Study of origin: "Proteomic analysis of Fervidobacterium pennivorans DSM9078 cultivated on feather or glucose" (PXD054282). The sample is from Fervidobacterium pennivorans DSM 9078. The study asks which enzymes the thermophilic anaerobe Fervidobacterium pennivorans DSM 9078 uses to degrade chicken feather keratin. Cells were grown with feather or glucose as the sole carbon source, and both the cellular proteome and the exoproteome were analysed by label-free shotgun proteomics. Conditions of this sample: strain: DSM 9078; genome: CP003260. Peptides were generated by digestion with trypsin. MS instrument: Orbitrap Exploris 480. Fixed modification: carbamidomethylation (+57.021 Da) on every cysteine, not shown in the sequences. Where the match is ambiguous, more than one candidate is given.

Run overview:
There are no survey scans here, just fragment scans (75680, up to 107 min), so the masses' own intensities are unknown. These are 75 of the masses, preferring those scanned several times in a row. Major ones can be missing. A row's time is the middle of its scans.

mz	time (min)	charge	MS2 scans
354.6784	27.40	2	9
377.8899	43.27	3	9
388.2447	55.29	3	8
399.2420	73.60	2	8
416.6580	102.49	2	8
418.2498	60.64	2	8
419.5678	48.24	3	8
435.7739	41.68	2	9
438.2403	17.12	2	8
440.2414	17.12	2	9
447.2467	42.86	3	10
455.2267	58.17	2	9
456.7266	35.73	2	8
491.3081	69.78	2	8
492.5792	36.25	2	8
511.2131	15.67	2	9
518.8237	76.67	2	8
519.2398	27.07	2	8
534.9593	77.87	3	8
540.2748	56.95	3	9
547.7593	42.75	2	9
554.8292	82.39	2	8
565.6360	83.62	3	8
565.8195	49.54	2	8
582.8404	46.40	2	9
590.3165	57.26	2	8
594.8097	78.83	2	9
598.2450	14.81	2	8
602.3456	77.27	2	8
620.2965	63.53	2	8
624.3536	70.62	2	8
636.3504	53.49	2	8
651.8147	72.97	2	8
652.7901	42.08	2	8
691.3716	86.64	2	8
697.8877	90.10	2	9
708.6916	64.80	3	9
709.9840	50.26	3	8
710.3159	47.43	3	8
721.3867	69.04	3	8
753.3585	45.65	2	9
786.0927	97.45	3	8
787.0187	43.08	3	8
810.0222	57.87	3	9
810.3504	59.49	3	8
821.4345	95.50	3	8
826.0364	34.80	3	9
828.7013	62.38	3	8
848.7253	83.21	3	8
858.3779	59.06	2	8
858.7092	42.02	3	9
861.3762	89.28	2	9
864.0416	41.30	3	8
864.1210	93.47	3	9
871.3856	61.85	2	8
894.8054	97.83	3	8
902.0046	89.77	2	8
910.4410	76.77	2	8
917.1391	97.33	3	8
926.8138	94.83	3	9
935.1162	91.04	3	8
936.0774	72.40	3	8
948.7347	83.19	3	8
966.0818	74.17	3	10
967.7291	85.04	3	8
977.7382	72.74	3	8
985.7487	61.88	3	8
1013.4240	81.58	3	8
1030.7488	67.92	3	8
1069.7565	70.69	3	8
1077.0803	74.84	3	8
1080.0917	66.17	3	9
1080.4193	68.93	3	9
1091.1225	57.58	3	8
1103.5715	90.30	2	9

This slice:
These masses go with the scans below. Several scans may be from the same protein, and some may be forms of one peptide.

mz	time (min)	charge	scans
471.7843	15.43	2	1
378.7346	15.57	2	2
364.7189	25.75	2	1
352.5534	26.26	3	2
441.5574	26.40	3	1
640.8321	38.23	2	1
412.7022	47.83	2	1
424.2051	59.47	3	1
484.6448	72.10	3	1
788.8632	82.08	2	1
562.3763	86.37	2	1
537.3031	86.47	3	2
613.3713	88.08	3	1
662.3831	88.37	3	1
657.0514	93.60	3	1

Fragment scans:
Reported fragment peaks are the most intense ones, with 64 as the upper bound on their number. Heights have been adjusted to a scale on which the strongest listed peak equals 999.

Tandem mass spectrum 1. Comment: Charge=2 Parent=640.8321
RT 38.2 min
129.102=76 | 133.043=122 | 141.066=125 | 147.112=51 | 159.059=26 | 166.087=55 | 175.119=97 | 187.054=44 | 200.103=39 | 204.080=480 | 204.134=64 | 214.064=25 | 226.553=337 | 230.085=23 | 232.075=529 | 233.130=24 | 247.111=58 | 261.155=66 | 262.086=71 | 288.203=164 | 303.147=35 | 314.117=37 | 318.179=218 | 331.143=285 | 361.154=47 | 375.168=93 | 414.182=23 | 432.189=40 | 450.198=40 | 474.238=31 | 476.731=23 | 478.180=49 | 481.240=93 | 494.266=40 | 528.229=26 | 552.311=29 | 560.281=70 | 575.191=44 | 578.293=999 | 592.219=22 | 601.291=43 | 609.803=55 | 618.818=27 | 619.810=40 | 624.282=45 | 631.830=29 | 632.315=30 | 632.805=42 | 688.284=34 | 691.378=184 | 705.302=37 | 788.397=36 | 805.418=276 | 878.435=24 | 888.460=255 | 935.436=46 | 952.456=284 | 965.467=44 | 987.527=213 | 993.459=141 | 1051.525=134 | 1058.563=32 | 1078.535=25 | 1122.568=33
Marked peaks: no assignments
Sequence: unknown
Seems to contain ions of: CAVM[+15.9949]NLPYGGGK (2+), giving y1 147.112, y2 204.134, b2 232.075, y3 261.155, y4 318.179, b3 331.143, b4 478.180, y5 481.240, y6 578.293, b5 592.219, y7 691.378, b6 705.302, y8 805.418, y9 952.456, y10 1051.525, y11 1122.568

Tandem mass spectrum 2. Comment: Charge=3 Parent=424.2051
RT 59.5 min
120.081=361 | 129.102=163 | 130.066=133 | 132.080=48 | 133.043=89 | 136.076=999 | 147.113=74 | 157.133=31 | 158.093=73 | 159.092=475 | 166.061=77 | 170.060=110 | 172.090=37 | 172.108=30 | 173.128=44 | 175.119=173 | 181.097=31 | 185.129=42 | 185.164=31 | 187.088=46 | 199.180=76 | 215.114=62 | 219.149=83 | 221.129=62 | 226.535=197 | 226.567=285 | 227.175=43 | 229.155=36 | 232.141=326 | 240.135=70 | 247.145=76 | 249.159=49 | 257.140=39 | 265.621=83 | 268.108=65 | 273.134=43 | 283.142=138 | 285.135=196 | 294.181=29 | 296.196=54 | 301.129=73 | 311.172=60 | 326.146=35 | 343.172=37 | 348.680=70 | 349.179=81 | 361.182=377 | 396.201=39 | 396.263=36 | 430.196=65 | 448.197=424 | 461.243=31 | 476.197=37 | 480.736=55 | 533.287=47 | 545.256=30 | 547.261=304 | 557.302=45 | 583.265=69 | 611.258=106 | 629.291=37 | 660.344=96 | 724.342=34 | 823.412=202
Marked peaks:
175.119	y1 +R
232.141	y2 +G
361.182	y3 +E
181.097	y3²⁺
547.261	y4 +W
660.344	y5 +I
823.412	y6 +Y
480.736	y7²⁺ +H
448.197	b3 +YFH
611.258	b4 +Y
724.342	b5 +I
158.093	y1-NH3
215.114	y2-NH3
343.172	y3-H2O
172.090	y3-H2O²⁺
265.621	y4-NH3²⁺
283.142	a2
583.265	a4
257.140	internal FH-CO
273.134	internal HY-CO
285.135	internal FH
301.129	internal HY
120.081	imm. F
136.076	imm. Y
159.092	imm. W
Sequence: YFHYIWEGR
ID confidence: firm
From: Uncharacterized protein (Ferpe_1673, H9UDY8)

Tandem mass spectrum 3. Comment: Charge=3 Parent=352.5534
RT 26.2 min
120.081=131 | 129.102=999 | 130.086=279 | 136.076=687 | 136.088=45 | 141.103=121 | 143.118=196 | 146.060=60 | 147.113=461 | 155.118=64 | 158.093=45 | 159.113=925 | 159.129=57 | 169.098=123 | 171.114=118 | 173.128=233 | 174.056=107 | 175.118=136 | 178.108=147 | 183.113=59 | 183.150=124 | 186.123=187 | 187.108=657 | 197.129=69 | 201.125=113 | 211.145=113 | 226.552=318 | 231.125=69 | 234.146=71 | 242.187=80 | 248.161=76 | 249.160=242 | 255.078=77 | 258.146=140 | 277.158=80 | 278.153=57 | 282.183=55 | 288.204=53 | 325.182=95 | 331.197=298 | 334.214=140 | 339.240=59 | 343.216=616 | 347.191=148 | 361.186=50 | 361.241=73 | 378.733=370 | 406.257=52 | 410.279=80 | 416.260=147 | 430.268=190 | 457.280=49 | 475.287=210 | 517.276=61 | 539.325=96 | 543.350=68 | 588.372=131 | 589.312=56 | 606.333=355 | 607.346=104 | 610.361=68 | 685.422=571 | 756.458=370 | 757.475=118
Marked peaks:
147.113	y1 +K
347.191	y3 +AE
475.287	y4 +K
588.372	y5 +I
685.422	y6 +P
343.216	y6²⁺
756.458	y7 +A
378.733	y7²⁺
201.125	b2 +LS
129.102	y1-H2O
130.086	y1-NH3
258.146	y2-H2O
457.280	y4-H2O
334.214	y6-H2O²⁺
183.113	b2-H2O
282.183	b3-H2O
173.128	a2
339.240	internal PIK
Sequence: LSVAPIKAEK
ID confidence: firm
From: Alcohol dehydrogenase, class IV (Ferpe_1767, H9UE77)

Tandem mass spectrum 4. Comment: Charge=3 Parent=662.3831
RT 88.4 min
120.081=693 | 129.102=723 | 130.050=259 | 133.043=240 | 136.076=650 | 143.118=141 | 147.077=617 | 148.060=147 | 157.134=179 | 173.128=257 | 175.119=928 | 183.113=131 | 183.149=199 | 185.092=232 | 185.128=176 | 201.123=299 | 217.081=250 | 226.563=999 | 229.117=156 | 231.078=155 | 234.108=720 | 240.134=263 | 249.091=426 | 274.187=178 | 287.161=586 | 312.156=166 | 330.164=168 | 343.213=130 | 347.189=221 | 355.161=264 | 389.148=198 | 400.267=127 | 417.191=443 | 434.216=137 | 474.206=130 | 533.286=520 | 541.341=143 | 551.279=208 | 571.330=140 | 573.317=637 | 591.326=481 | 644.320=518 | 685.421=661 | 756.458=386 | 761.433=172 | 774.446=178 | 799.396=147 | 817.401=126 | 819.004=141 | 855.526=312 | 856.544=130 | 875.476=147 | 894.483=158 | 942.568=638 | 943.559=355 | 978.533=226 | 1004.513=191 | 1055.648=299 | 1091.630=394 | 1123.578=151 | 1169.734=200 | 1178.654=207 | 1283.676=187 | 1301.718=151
Against scan 3, this peptide measures about 929.49 Da heavier. Recurring here: scan 3's y3, y6, y6²⁺ and y7.
Marked peaks:
347.189	y3 +AEK
685.421	y6 +PIK
343.213	y6²⁺
756.458	y7 +A
855.526	y8 +V
942.568	y9 +S
1055.648	y10 +L
249.091	b2 +M[+15.9949]T
817.401	b8
129.102	y1-H2O
330.164	y3-NH3
185.092	b2-CH4SO
231.078	b2-H2O
799.396	b8-H2O
Sequence: M[+15.9949]TTPSLGLLLSVAPIKAEK
ID confidence: good
From: Alcohol dehydrogenase, class IV (Ferpe_1767, H9UE77)

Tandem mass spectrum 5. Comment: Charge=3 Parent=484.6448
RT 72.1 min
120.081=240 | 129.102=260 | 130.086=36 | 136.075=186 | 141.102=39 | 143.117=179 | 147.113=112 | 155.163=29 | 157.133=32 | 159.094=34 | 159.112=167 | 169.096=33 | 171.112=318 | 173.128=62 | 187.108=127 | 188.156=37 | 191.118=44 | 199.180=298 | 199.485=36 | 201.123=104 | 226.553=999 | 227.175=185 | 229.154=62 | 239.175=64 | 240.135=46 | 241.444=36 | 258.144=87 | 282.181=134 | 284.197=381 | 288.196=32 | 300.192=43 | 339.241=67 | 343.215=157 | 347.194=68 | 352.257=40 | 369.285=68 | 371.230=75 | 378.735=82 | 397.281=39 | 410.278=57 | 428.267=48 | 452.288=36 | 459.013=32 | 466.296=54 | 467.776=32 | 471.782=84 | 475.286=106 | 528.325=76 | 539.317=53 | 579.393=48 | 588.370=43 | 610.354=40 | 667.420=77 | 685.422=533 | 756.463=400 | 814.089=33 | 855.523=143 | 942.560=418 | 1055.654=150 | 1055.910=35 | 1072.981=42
Compared with scan 3, this peptide measures about 396.27 Da heavier. The peaks in common include that scan's y1, y3, y4, y5, y6, y6²⁺, y7 and y7²⁺.
Marked peaks:
147.113	y1 +K
347.194	y3 +AE
475.286	y4 +K
588.370	y5 +I
685.422	y6 +P
343.215	y6²⁺
756.463	y7 +A
378.735	y7²⁺
855.523	y8 +V
428.267	y8²⁺
942.560	y9 +S
471.782	y9²⁺
1055.654	y10 +L
528.325	y10²⁺
171.112	b2 +LG
284.197	b3 +L
397.281	b4 +L
129.102	y1-H2O
130.086	y1-NH3
258.144	y2-H2O
667.420	y6-H2O
143.117	a2
369.285	a4
141.102	internal AP-CO
159.112	internal SV-CO
169.096	internal AP
173.128	internal LS-CO
187.108	internal SV
199.180	internal LL-CO
201.123	internal LS
227.175	internal LL
282.181	internal API
300.192	internal LSV
339.241	internal PIK
371.230	internal LSVA
410.278	internal APIK
539.317	internal PIKAE
Sequence: LGLLLSVAPIKAEK
ID confidence: firm
From: Alcohol dehydrogenase, class IV (Ferpe_1767, H9UE77)

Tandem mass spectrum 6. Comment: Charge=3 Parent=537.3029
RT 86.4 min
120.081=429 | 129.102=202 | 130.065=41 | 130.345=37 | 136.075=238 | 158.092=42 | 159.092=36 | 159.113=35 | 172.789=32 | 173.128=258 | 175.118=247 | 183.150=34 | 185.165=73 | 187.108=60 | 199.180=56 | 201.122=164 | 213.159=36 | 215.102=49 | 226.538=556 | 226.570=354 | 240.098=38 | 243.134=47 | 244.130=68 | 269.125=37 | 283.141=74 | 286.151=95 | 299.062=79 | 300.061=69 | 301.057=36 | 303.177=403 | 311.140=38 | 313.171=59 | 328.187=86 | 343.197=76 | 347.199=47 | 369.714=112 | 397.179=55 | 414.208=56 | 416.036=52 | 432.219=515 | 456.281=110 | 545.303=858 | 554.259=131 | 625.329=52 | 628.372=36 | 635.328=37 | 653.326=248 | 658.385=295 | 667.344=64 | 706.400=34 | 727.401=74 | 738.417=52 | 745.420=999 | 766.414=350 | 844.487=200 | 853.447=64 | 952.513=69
Marked peaks:
175.118	y1 +R
303.177	y2 +Q
432.219	y3 +E
545.303	y4 +L
658.385	y5 +L
745.420	y6 +S
844.487	y7 +V
311.140	b2 +FY
554.259	b4 +KD
653.326	b5 +V
766.414	b6 +L
952.513	b8 +VS
158.092	y1-NH3
286.151	y2-NH3
414.208	y3-H2O
727.401	y6-H2O
283.141	a2
625.329	a5
738.417	a6
159.113	internal VS-CO
173.128	internal SL-CO
185.165	internal VL-CO
187.108	internal VS
201.122	internal SL
213.159	internal VL
215.102	internal DV
243.134	internal LE
244.130	internal KD
328.187	internal DVL
343.197	internal KDV
456.281	internal KDVL
120.081	imm. F
136.075	imm. Y
Sequence: FYKDVLVSLLEQR
ID confidence: firm
From: Uncharacterized protein (Ferpe_1673, H9UDY8)

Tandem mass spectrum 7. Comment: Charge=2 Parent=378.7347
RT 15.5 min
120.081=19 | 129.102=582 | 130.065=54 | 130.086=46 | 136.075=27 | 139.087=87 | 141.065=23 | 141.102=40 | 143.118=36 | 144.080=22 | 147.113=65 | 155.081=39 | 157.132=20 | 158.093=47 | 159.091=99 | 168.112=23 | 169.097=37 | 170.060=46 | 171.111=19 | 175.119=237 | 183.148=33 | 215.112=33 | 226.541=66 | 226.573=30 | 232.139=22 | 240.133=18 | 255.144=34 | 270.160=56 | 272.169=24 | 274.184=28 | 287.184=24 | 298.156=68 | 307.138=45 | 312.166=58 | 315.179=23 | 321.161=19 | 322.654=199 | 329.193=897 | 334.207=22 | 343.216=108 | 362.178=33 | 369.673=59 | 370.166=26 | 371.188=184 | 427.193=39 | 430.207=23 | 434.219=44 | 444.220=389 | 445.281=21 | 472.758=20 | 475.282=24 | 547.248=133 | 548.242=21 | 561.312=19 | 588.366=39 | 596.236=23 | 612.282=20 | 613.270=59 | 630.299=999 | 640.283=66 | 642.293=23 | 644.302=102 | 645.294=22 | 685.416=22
Marked peaks:
147.113	y1 +K
475.282	y4 +KAE
588.366	y5 +I
685.416	y6 +P
343.216	y6²⁺
169.097	b2 +AP
129.102	y1-H2O
130.086	y1-NH3
334.207	y6-H2O²⁺
141.102	a2
Sequence: APIKAEK
ID confidence: tentative
From: Alcohol dehydrogenase, class IV (Ferpe_1767, H9UE77), if the peptide is right

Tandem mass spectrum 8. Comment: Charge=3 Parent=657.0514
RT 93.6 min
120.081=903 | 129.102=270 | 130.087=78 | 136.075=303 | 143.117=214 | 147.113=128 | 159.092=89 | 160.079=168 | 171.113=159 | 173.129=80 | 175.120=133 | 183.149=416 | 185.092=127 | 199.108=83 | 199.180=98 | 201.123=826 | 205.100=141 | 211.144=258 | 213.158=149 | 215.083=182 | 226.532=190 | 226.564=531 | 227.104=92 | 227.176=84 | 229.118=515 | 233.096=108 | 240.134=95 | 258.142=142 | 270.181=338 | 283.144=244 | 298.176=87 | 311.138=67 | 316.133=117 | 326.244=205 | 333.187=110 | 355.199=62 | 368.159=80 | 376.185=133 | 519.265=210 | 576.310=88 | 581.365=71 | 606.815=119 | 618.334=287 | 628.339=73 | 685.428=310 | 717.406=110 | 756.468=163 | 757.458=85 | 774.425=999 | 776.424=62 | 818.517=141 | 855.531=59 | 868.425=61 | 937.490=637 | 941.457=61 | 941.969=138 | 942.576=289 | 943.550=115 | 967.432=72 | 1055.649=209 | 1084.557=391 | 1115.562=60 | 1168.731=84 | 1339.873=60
Against scan 4, this peptide measures about 16.00 Da lighter. The peaks in common include that scan's y6, y7, y8, y9 and y10. Shifted by that mass: scan 4's b2 to 233.096.
Marked peaks:
147.113	y1 +K
685.428	y6
756.468	y7 +A
855.531	y8 +V
942.576	y9 +S
1055.649	y10 +L
1168.731	y11 +L
818.517	y16²⁺
233.096	b2 +MT
129.102	y1-H2O
130.087	y1-NH3
258.142	y2-H2O
215.083	b2-H2O
316.133	b3-H2O
205.100	a2
Sequence: MTTPSLGLLLSVAPIKAEK
ID confidence: firm
From: Alcohol dehydrogenase, class IV (Ferpe_1767, H9UE77)

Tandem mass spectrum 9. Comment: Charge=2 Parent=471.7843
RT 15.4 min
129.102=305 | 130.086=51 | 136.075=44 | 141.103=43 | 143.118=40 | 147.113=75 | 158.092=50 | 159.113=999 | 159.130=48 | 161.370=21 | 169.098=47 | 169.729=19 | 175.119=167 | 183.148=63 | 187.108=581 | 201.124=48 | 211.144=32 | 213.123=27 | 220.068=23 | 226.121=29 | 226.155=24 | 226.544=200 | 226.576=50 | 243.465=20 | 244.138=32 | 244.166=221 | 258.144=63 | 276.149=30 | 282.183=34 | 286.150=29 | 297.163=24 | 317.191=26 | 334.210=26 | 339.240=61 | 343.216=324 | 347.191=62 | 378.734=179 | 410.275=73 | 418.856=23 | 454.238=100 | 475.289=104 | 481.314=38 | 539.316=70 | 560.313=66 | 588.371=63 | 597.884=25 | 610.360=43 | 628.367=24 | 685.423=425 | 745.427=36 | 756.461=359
Relative to scan 3, the neutral mass is about 113.08 Da lighter. The peaks in common include that scan's y1, y3, y4, y5, y6, y6²⁺, y7 and y7²⁺.
Marked peaks:
147.113	y1 +K
347.191	y3 +AE
475.289	y4 +K
588.371	y5 +I
685.423	y6 +P
343.216	y6²⁺
756.461	y7 +A
378.734	y7²⁺
187.108	b2 +SV
258.144	b3 +A
334.210	b7²⁺
129.102	y1-H2O
130.086	y1-NH3
169.098	b2-H2O
159.113	a2
183.148	internal PI-CO
211.144	internal PI
282.183	internal API
339.240	internal PIK
410.275	internal APIK
539.316	internal PIKAE
Sequence: SVAPIKAEK
ID confidence: firm
From: Alcohol dehydrogenase, class IV (Ferpe_1767, H9UE77)

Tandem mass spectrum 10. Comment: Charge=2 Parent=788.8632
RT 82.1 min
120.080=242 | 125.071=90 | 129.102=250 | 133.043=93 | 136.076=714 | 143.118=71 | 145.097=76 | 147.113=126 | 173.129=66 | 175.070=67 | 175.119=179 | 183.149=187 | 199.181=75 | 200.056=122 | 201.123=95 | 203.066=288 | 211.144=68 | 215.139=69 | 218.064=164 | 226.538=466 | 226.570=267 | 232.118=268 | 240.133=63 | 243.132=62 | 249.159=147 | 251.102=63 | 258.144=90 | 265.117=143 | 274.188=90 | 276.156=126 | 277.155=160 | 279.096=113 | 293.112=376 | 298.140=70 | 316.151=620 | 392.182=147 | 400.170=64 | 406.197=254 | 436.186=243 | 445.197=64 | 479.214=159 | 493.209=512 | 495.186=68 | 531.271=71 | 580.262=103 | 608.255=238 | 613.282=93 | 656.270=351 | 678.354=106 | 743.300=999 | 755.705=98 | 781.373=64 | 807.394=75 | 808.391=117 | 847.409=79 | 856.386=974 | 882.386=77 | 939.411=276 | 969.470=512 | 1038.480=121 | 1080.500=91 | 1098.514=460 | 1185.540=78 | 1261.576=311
Marked peaks:
147.113	y1 +K
276.156	y2 +E
436.186	y3 +C
493.209	y4 +G
656.270	y5 +Y
743.300	y6 +S
856.386	y7 +L
969.470	y8 +I
1098.514	y9 +E
1261.576	y10 +Y
203.066	b2 +SD
316.151	b3 +I
479.214	b4 +Y
608.255	b5 +E
129.102	y1-H2O
258.144	y2-H2O
1080.500	y9-H2O
298.140	b3-H2O
175.070	a2
580.262	a5
173.129	internal LS-CO
201.123	internal LS
215.139	internal EI-CO
243.132	internal EI
249.159	internal IY-CO
251.102	internal SY
265.117	internal YE-CO
277.155	internal IY
293.112	internal YE
392.182	internal DIY
406.197	internal IYE
133.043	imm. C(cam)
136.076	imm. Y
Sequence: SDIYEILSYGCEK
ID confidence: firm
From: Fe-S oxidoreductase (Ferpe_1198, H9UCP3)

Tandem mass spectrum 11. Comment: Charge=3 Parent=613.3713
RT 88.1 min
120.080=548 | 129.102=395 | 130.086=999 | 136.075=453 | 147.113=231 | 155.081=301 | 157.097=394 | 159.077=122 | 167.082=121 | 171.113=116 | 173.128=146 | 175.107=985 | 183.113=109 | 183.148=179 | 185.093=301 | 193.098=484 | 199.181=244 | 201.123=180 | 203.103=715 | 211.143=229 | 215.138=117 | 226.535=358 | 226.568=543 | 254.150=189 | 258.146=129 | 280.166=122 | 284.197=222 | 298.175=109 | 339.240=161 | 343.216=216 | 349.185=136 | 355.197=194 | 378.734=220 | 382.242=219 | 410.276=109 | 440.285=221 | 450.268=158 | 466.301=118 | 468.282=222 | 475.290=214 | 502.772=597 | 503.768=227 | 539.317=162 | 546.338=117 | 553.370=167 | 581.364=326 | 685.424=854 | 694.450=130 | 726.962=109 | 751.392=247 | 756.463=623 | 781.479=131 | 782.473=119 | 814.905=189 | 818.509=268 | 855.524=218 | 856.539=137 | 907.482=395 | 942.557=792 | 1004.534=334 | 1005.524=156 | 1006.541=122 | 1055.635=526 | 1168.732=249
Relative to scan 8, the neutral mass is about 131.04 Da lighter. Recurring here: scan 8's y1, y6, y7, y8, y9, y10, y11 and y16²⁺.
Marked peaks:
147.113	y1 +K
475.290	y4 +KAE
685.424	y6 +PI
343.216	y6²⁺
756.463	y7 +A
378.734	y7²⁺
855.524	y8 +V
942.557	y9 +S
1055.635	y10 +L
1168.732	y11 +L
818.509	y16²⁺
203.103	b2 +TT
129.102	y1-H2O
130.086	y1-NH3
258.146	y2-H2O
185.093	b2-H2O
175.107	a2
171.113	internal LG
173.128	internal SL-CO
183.113	internal SL-H2O
183.148	internal PI-CO
201.123	internal SL
211.143	internal PI
280.166	internal PSL-H2O
284.197	internal LGL
298.175	internal PSL
339.240	internal PIK
355.197	internal PSLG
410.276	internal APIK
468.282	internal PSLGL
539.317	internal PIKAE
581.364	internal PSLGLL
Sequence: TTPSLGLLLSVAPIKAEK
ID confidence: firm
From: Alcohol dehydrogenase, class IV (Ferpe_1767, H9UE77)

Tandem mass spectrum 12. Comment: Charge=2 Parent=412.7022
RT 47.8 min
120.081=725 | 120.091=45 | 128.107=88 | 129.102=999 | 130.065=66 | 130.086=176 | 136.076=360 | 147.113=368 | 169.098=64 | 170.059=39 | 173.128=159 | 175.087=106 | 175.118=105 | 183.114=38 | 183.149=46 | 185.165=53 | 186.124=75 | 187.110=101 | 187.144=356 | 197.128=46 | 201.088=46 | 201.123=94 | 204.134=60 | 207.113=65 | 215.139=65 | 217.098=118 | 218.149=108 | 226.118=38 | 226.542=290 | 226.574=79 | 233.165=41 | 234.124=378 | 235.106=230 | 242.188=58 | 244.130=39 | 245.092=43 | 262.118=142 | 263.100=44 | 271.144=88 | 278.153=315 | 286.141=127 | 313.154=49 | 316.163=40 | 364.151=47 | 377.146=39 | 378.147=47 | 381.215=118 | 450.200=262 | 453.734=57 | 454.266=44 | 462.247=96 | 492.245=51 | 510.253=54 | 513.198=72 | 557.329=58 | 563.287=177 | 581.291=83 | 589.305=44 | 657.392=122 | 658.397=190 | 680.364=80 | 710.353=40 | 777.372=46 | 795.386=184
Marked peaks:
147.113	y1 +K
278.153	y2 +M
450.200	y4 +GD
563.287	y5 +L
710.353	y6 +F
262.118	b2 +NF
129.102	y1-H2O
130.086	y1-NH3
245.092	b2-NH3
234.124	a2
286.141	internal LGD
120.081	imm. F
Sequence: NFLGDMK
ID confidence: firm
From: Uncharacterized protein (Ferpe_1673, H9UDY8)
Likely co-fragmented peptide: VTIKDVAEYAK (3+), giving b2 201.123, y2 218.149, y3 381.215, y4 510.253, b5 557.329, y5 581.291, y6 680.364, y7 795.386

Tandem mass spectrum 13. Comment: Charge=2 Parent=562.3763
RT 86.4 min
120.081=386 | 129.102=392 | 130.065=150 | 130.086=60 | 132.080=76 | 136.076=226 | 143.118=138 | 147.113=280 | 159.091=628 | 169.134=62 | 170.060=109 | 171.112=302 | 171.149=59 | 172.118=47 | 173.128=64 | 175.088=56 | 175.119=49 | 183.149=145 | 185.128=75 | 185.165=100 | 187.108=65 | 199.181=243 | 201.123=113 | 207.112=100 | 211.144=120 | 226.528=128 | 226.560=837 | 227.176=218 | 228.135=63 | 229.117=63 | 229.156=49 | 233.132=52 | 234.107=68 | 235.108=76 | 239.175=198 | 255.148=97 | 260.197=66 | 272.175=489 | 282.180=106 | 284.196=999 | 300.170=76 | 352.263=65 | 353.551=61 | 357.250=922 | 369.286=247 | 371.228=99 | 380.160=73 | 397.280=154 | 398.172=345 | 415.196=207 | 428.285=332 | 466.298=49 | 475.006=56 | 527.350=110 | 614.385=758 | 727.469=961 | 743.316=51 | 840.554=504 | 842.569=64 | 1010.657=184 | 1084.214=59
Against scan 5, this peptide measures about 328.17 Da lighter. Recurring here: scan 5's b2, b3, b4 and y1. Moved by the same mass: scan 5's y5 to 260.197 (y2 here), y6 to 357.250 (y3 here), y7 to 428.285 (y4 here), y8 to 527.350 (y5 here), y9 to 614.385 (y6 here).
Marked peaks:
147.113	y1 +K
260.197	y2 +I
357.250	y3 +P
428.285	y4 +A
527.350	y5 +V
614.385	y6 +S
727.469	y7 +L
840.554	y8 +L
1010.657	y10 +GL
171.112	b2 +LG
284.196	b3 +L
397.280	b4 +L
129.102	y1-H2O
130.086	y1-NH3
143.118	a2
369.286	a4
173.128	internal LS-CO
183.149	internal PI-CO
187.108	internal SV
199.181	internal LL-CO
201.123	internal LS
211.144	internal PI
227.176	internal LL
282.180	internal API
371.228	internal LSVA
Sequence: LGLLLSVAPIK
ID confidence: firm
From: Alcohol dehydrogenase, class IV (Ferpe_1767, H9UE77)

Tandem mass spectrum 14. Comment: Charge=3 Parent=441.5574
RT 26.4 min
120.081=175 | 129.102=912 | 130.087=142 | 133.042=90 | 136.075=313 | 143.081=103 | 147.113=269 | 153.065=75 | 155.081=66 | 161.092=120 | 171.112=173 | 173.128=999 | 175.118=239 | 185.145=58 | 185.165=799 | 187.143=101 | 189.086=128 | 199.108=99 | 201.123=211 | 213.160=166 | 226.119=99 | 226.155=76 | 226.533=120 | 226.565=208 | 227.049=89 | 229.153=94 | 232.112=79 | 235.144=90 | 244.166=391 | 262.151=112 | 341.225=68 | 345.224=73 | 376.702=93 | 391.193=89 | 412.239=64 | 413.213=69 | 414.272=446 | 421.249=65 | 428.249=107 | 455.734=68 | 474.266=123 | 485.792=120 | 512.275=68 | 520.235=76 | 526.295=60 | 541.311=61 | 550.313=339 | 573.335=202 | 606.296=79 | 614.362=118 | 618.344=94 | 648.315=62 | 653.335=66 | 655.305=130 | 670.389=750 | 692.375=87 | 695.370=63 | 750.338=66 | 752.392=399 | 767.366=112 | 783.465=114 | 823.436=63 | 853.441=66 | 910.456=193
Marked peaks:
147.113	y1 +K
413.213	y3 +HE
526.295	y4 +I
752.392	y6 +PE
376.702	y6²⁺
853.441	y7 +T
201.123	b2 +SL
910.456	b9
129.102	y1-H2O
130.087	y1-NH3
173.128	a2
Sequence: SLDGPTPEIHEK
ID confidence: firm
From: Fe-S oxidoreductase (Ferpe_1198, H9UCP3)

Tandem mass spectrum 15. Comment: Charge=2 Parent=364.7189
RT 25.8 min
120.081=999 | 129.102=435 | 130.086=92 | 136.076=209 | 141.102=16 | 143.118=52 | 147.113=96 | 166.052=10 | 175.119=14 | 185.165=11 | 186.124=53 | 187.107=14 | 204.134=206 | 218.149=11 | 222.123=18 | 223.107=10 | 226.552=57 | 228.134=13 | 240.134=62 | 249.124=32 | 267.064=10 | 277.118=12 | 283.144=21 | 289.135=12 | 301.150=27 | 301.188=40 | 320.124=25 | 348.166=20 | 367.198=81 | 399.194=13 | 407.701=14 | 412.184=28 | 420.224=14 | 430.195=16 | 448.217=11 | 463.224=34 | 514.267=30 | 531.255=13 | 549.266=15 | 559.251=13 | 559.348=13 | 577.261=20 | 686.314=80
Marked peaks:
147.113	y1 +K
204.134	y2 +G
301.188	y3 +P
228.134	b2 +LN
129.102	y1-H2O
130.086	y1-NH3
186.124	y2-H2O
187.107	y2-NH3
Sequence: LNLSPGK
ID confidence: good
From: Uncharacterized protein (Ferpe_1673, H9UDY8)

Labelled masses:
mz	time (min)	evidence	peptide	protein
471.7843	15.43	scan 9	SVAPIKAEK	Alcohol dehydrogenase, class IV (H9UE77)
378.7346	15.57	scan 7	APIKAEK (only a guess)	Alcohol dehydrogenase, class IV (H9UE77), if the peptide is right
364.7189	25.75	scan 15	LNLSPGK	Uncharacterized protein (H9UDY8)
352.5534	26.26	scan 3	LSVAPIKAEK	Alcohol dehydrogenase, class IV (H9UE77)
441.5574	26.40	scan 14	SLDGPTPEIHEK	Fe-S oxidoreductase (H9UCP3)
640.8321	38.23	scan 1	not assigned	-
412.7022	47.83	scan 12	NFLGDMK	Uncharacterized protein (H9UDY8)
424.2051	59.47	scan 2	YFHYIWEGR	Uncharacterized protein (H9UDY8)
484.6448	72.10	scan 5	LGLLLSVAPIKAEK	Alcohol dehydrogenase, class IV (H9UE77)
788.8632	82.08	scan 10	SDIYEILSYGCEK	Fe-S oxidoreductase (H9UCP3)
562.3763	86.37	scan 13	LGLLLSVAPIK	Alcohol dehydrogenase, class IV (H9UE77)
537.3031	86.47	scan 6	FYKDVLVSLLEQR	Uncharacterized protein (H9UDY8)
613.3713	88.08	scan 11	TTPSLGLLLSVAPIKAEK	Alcohol dehydrogenase, class IV (H9UE77)
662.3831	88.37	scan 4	M[+15.9949]TTPSLGLLLSVAPIKAEK	Alcohol dehydrogenase, class IV (H9UE77)
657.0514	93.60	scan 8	MTTPSLGLLLSVAPIKAEK	Alcohol dehydrogenase, class IV (H9UE77)

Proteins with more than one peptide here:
- Scans 2, 6, 12 and 15: 4 peptides of Uncharacterized protein (Ferpe_1673, H9UDY8). These scans cover residues 4-10 and 157-185 of its 187 residues.
- Scans 3, 4, 5, 8, 9, 11 and 13: 6 peptides of Alcohol dehydrogenase, class IV (Ferpe_1767, H9UE77). These scans cover residues 370-388 of its 402 residues. Scan 7 may belong here too.
- Scans 10 and 14: 2 peptides of Fe-S oxidoreductase (Ferpe_1198, H9UCP3). These scans cover residues 67-79 and 112-123 of its 314 residues.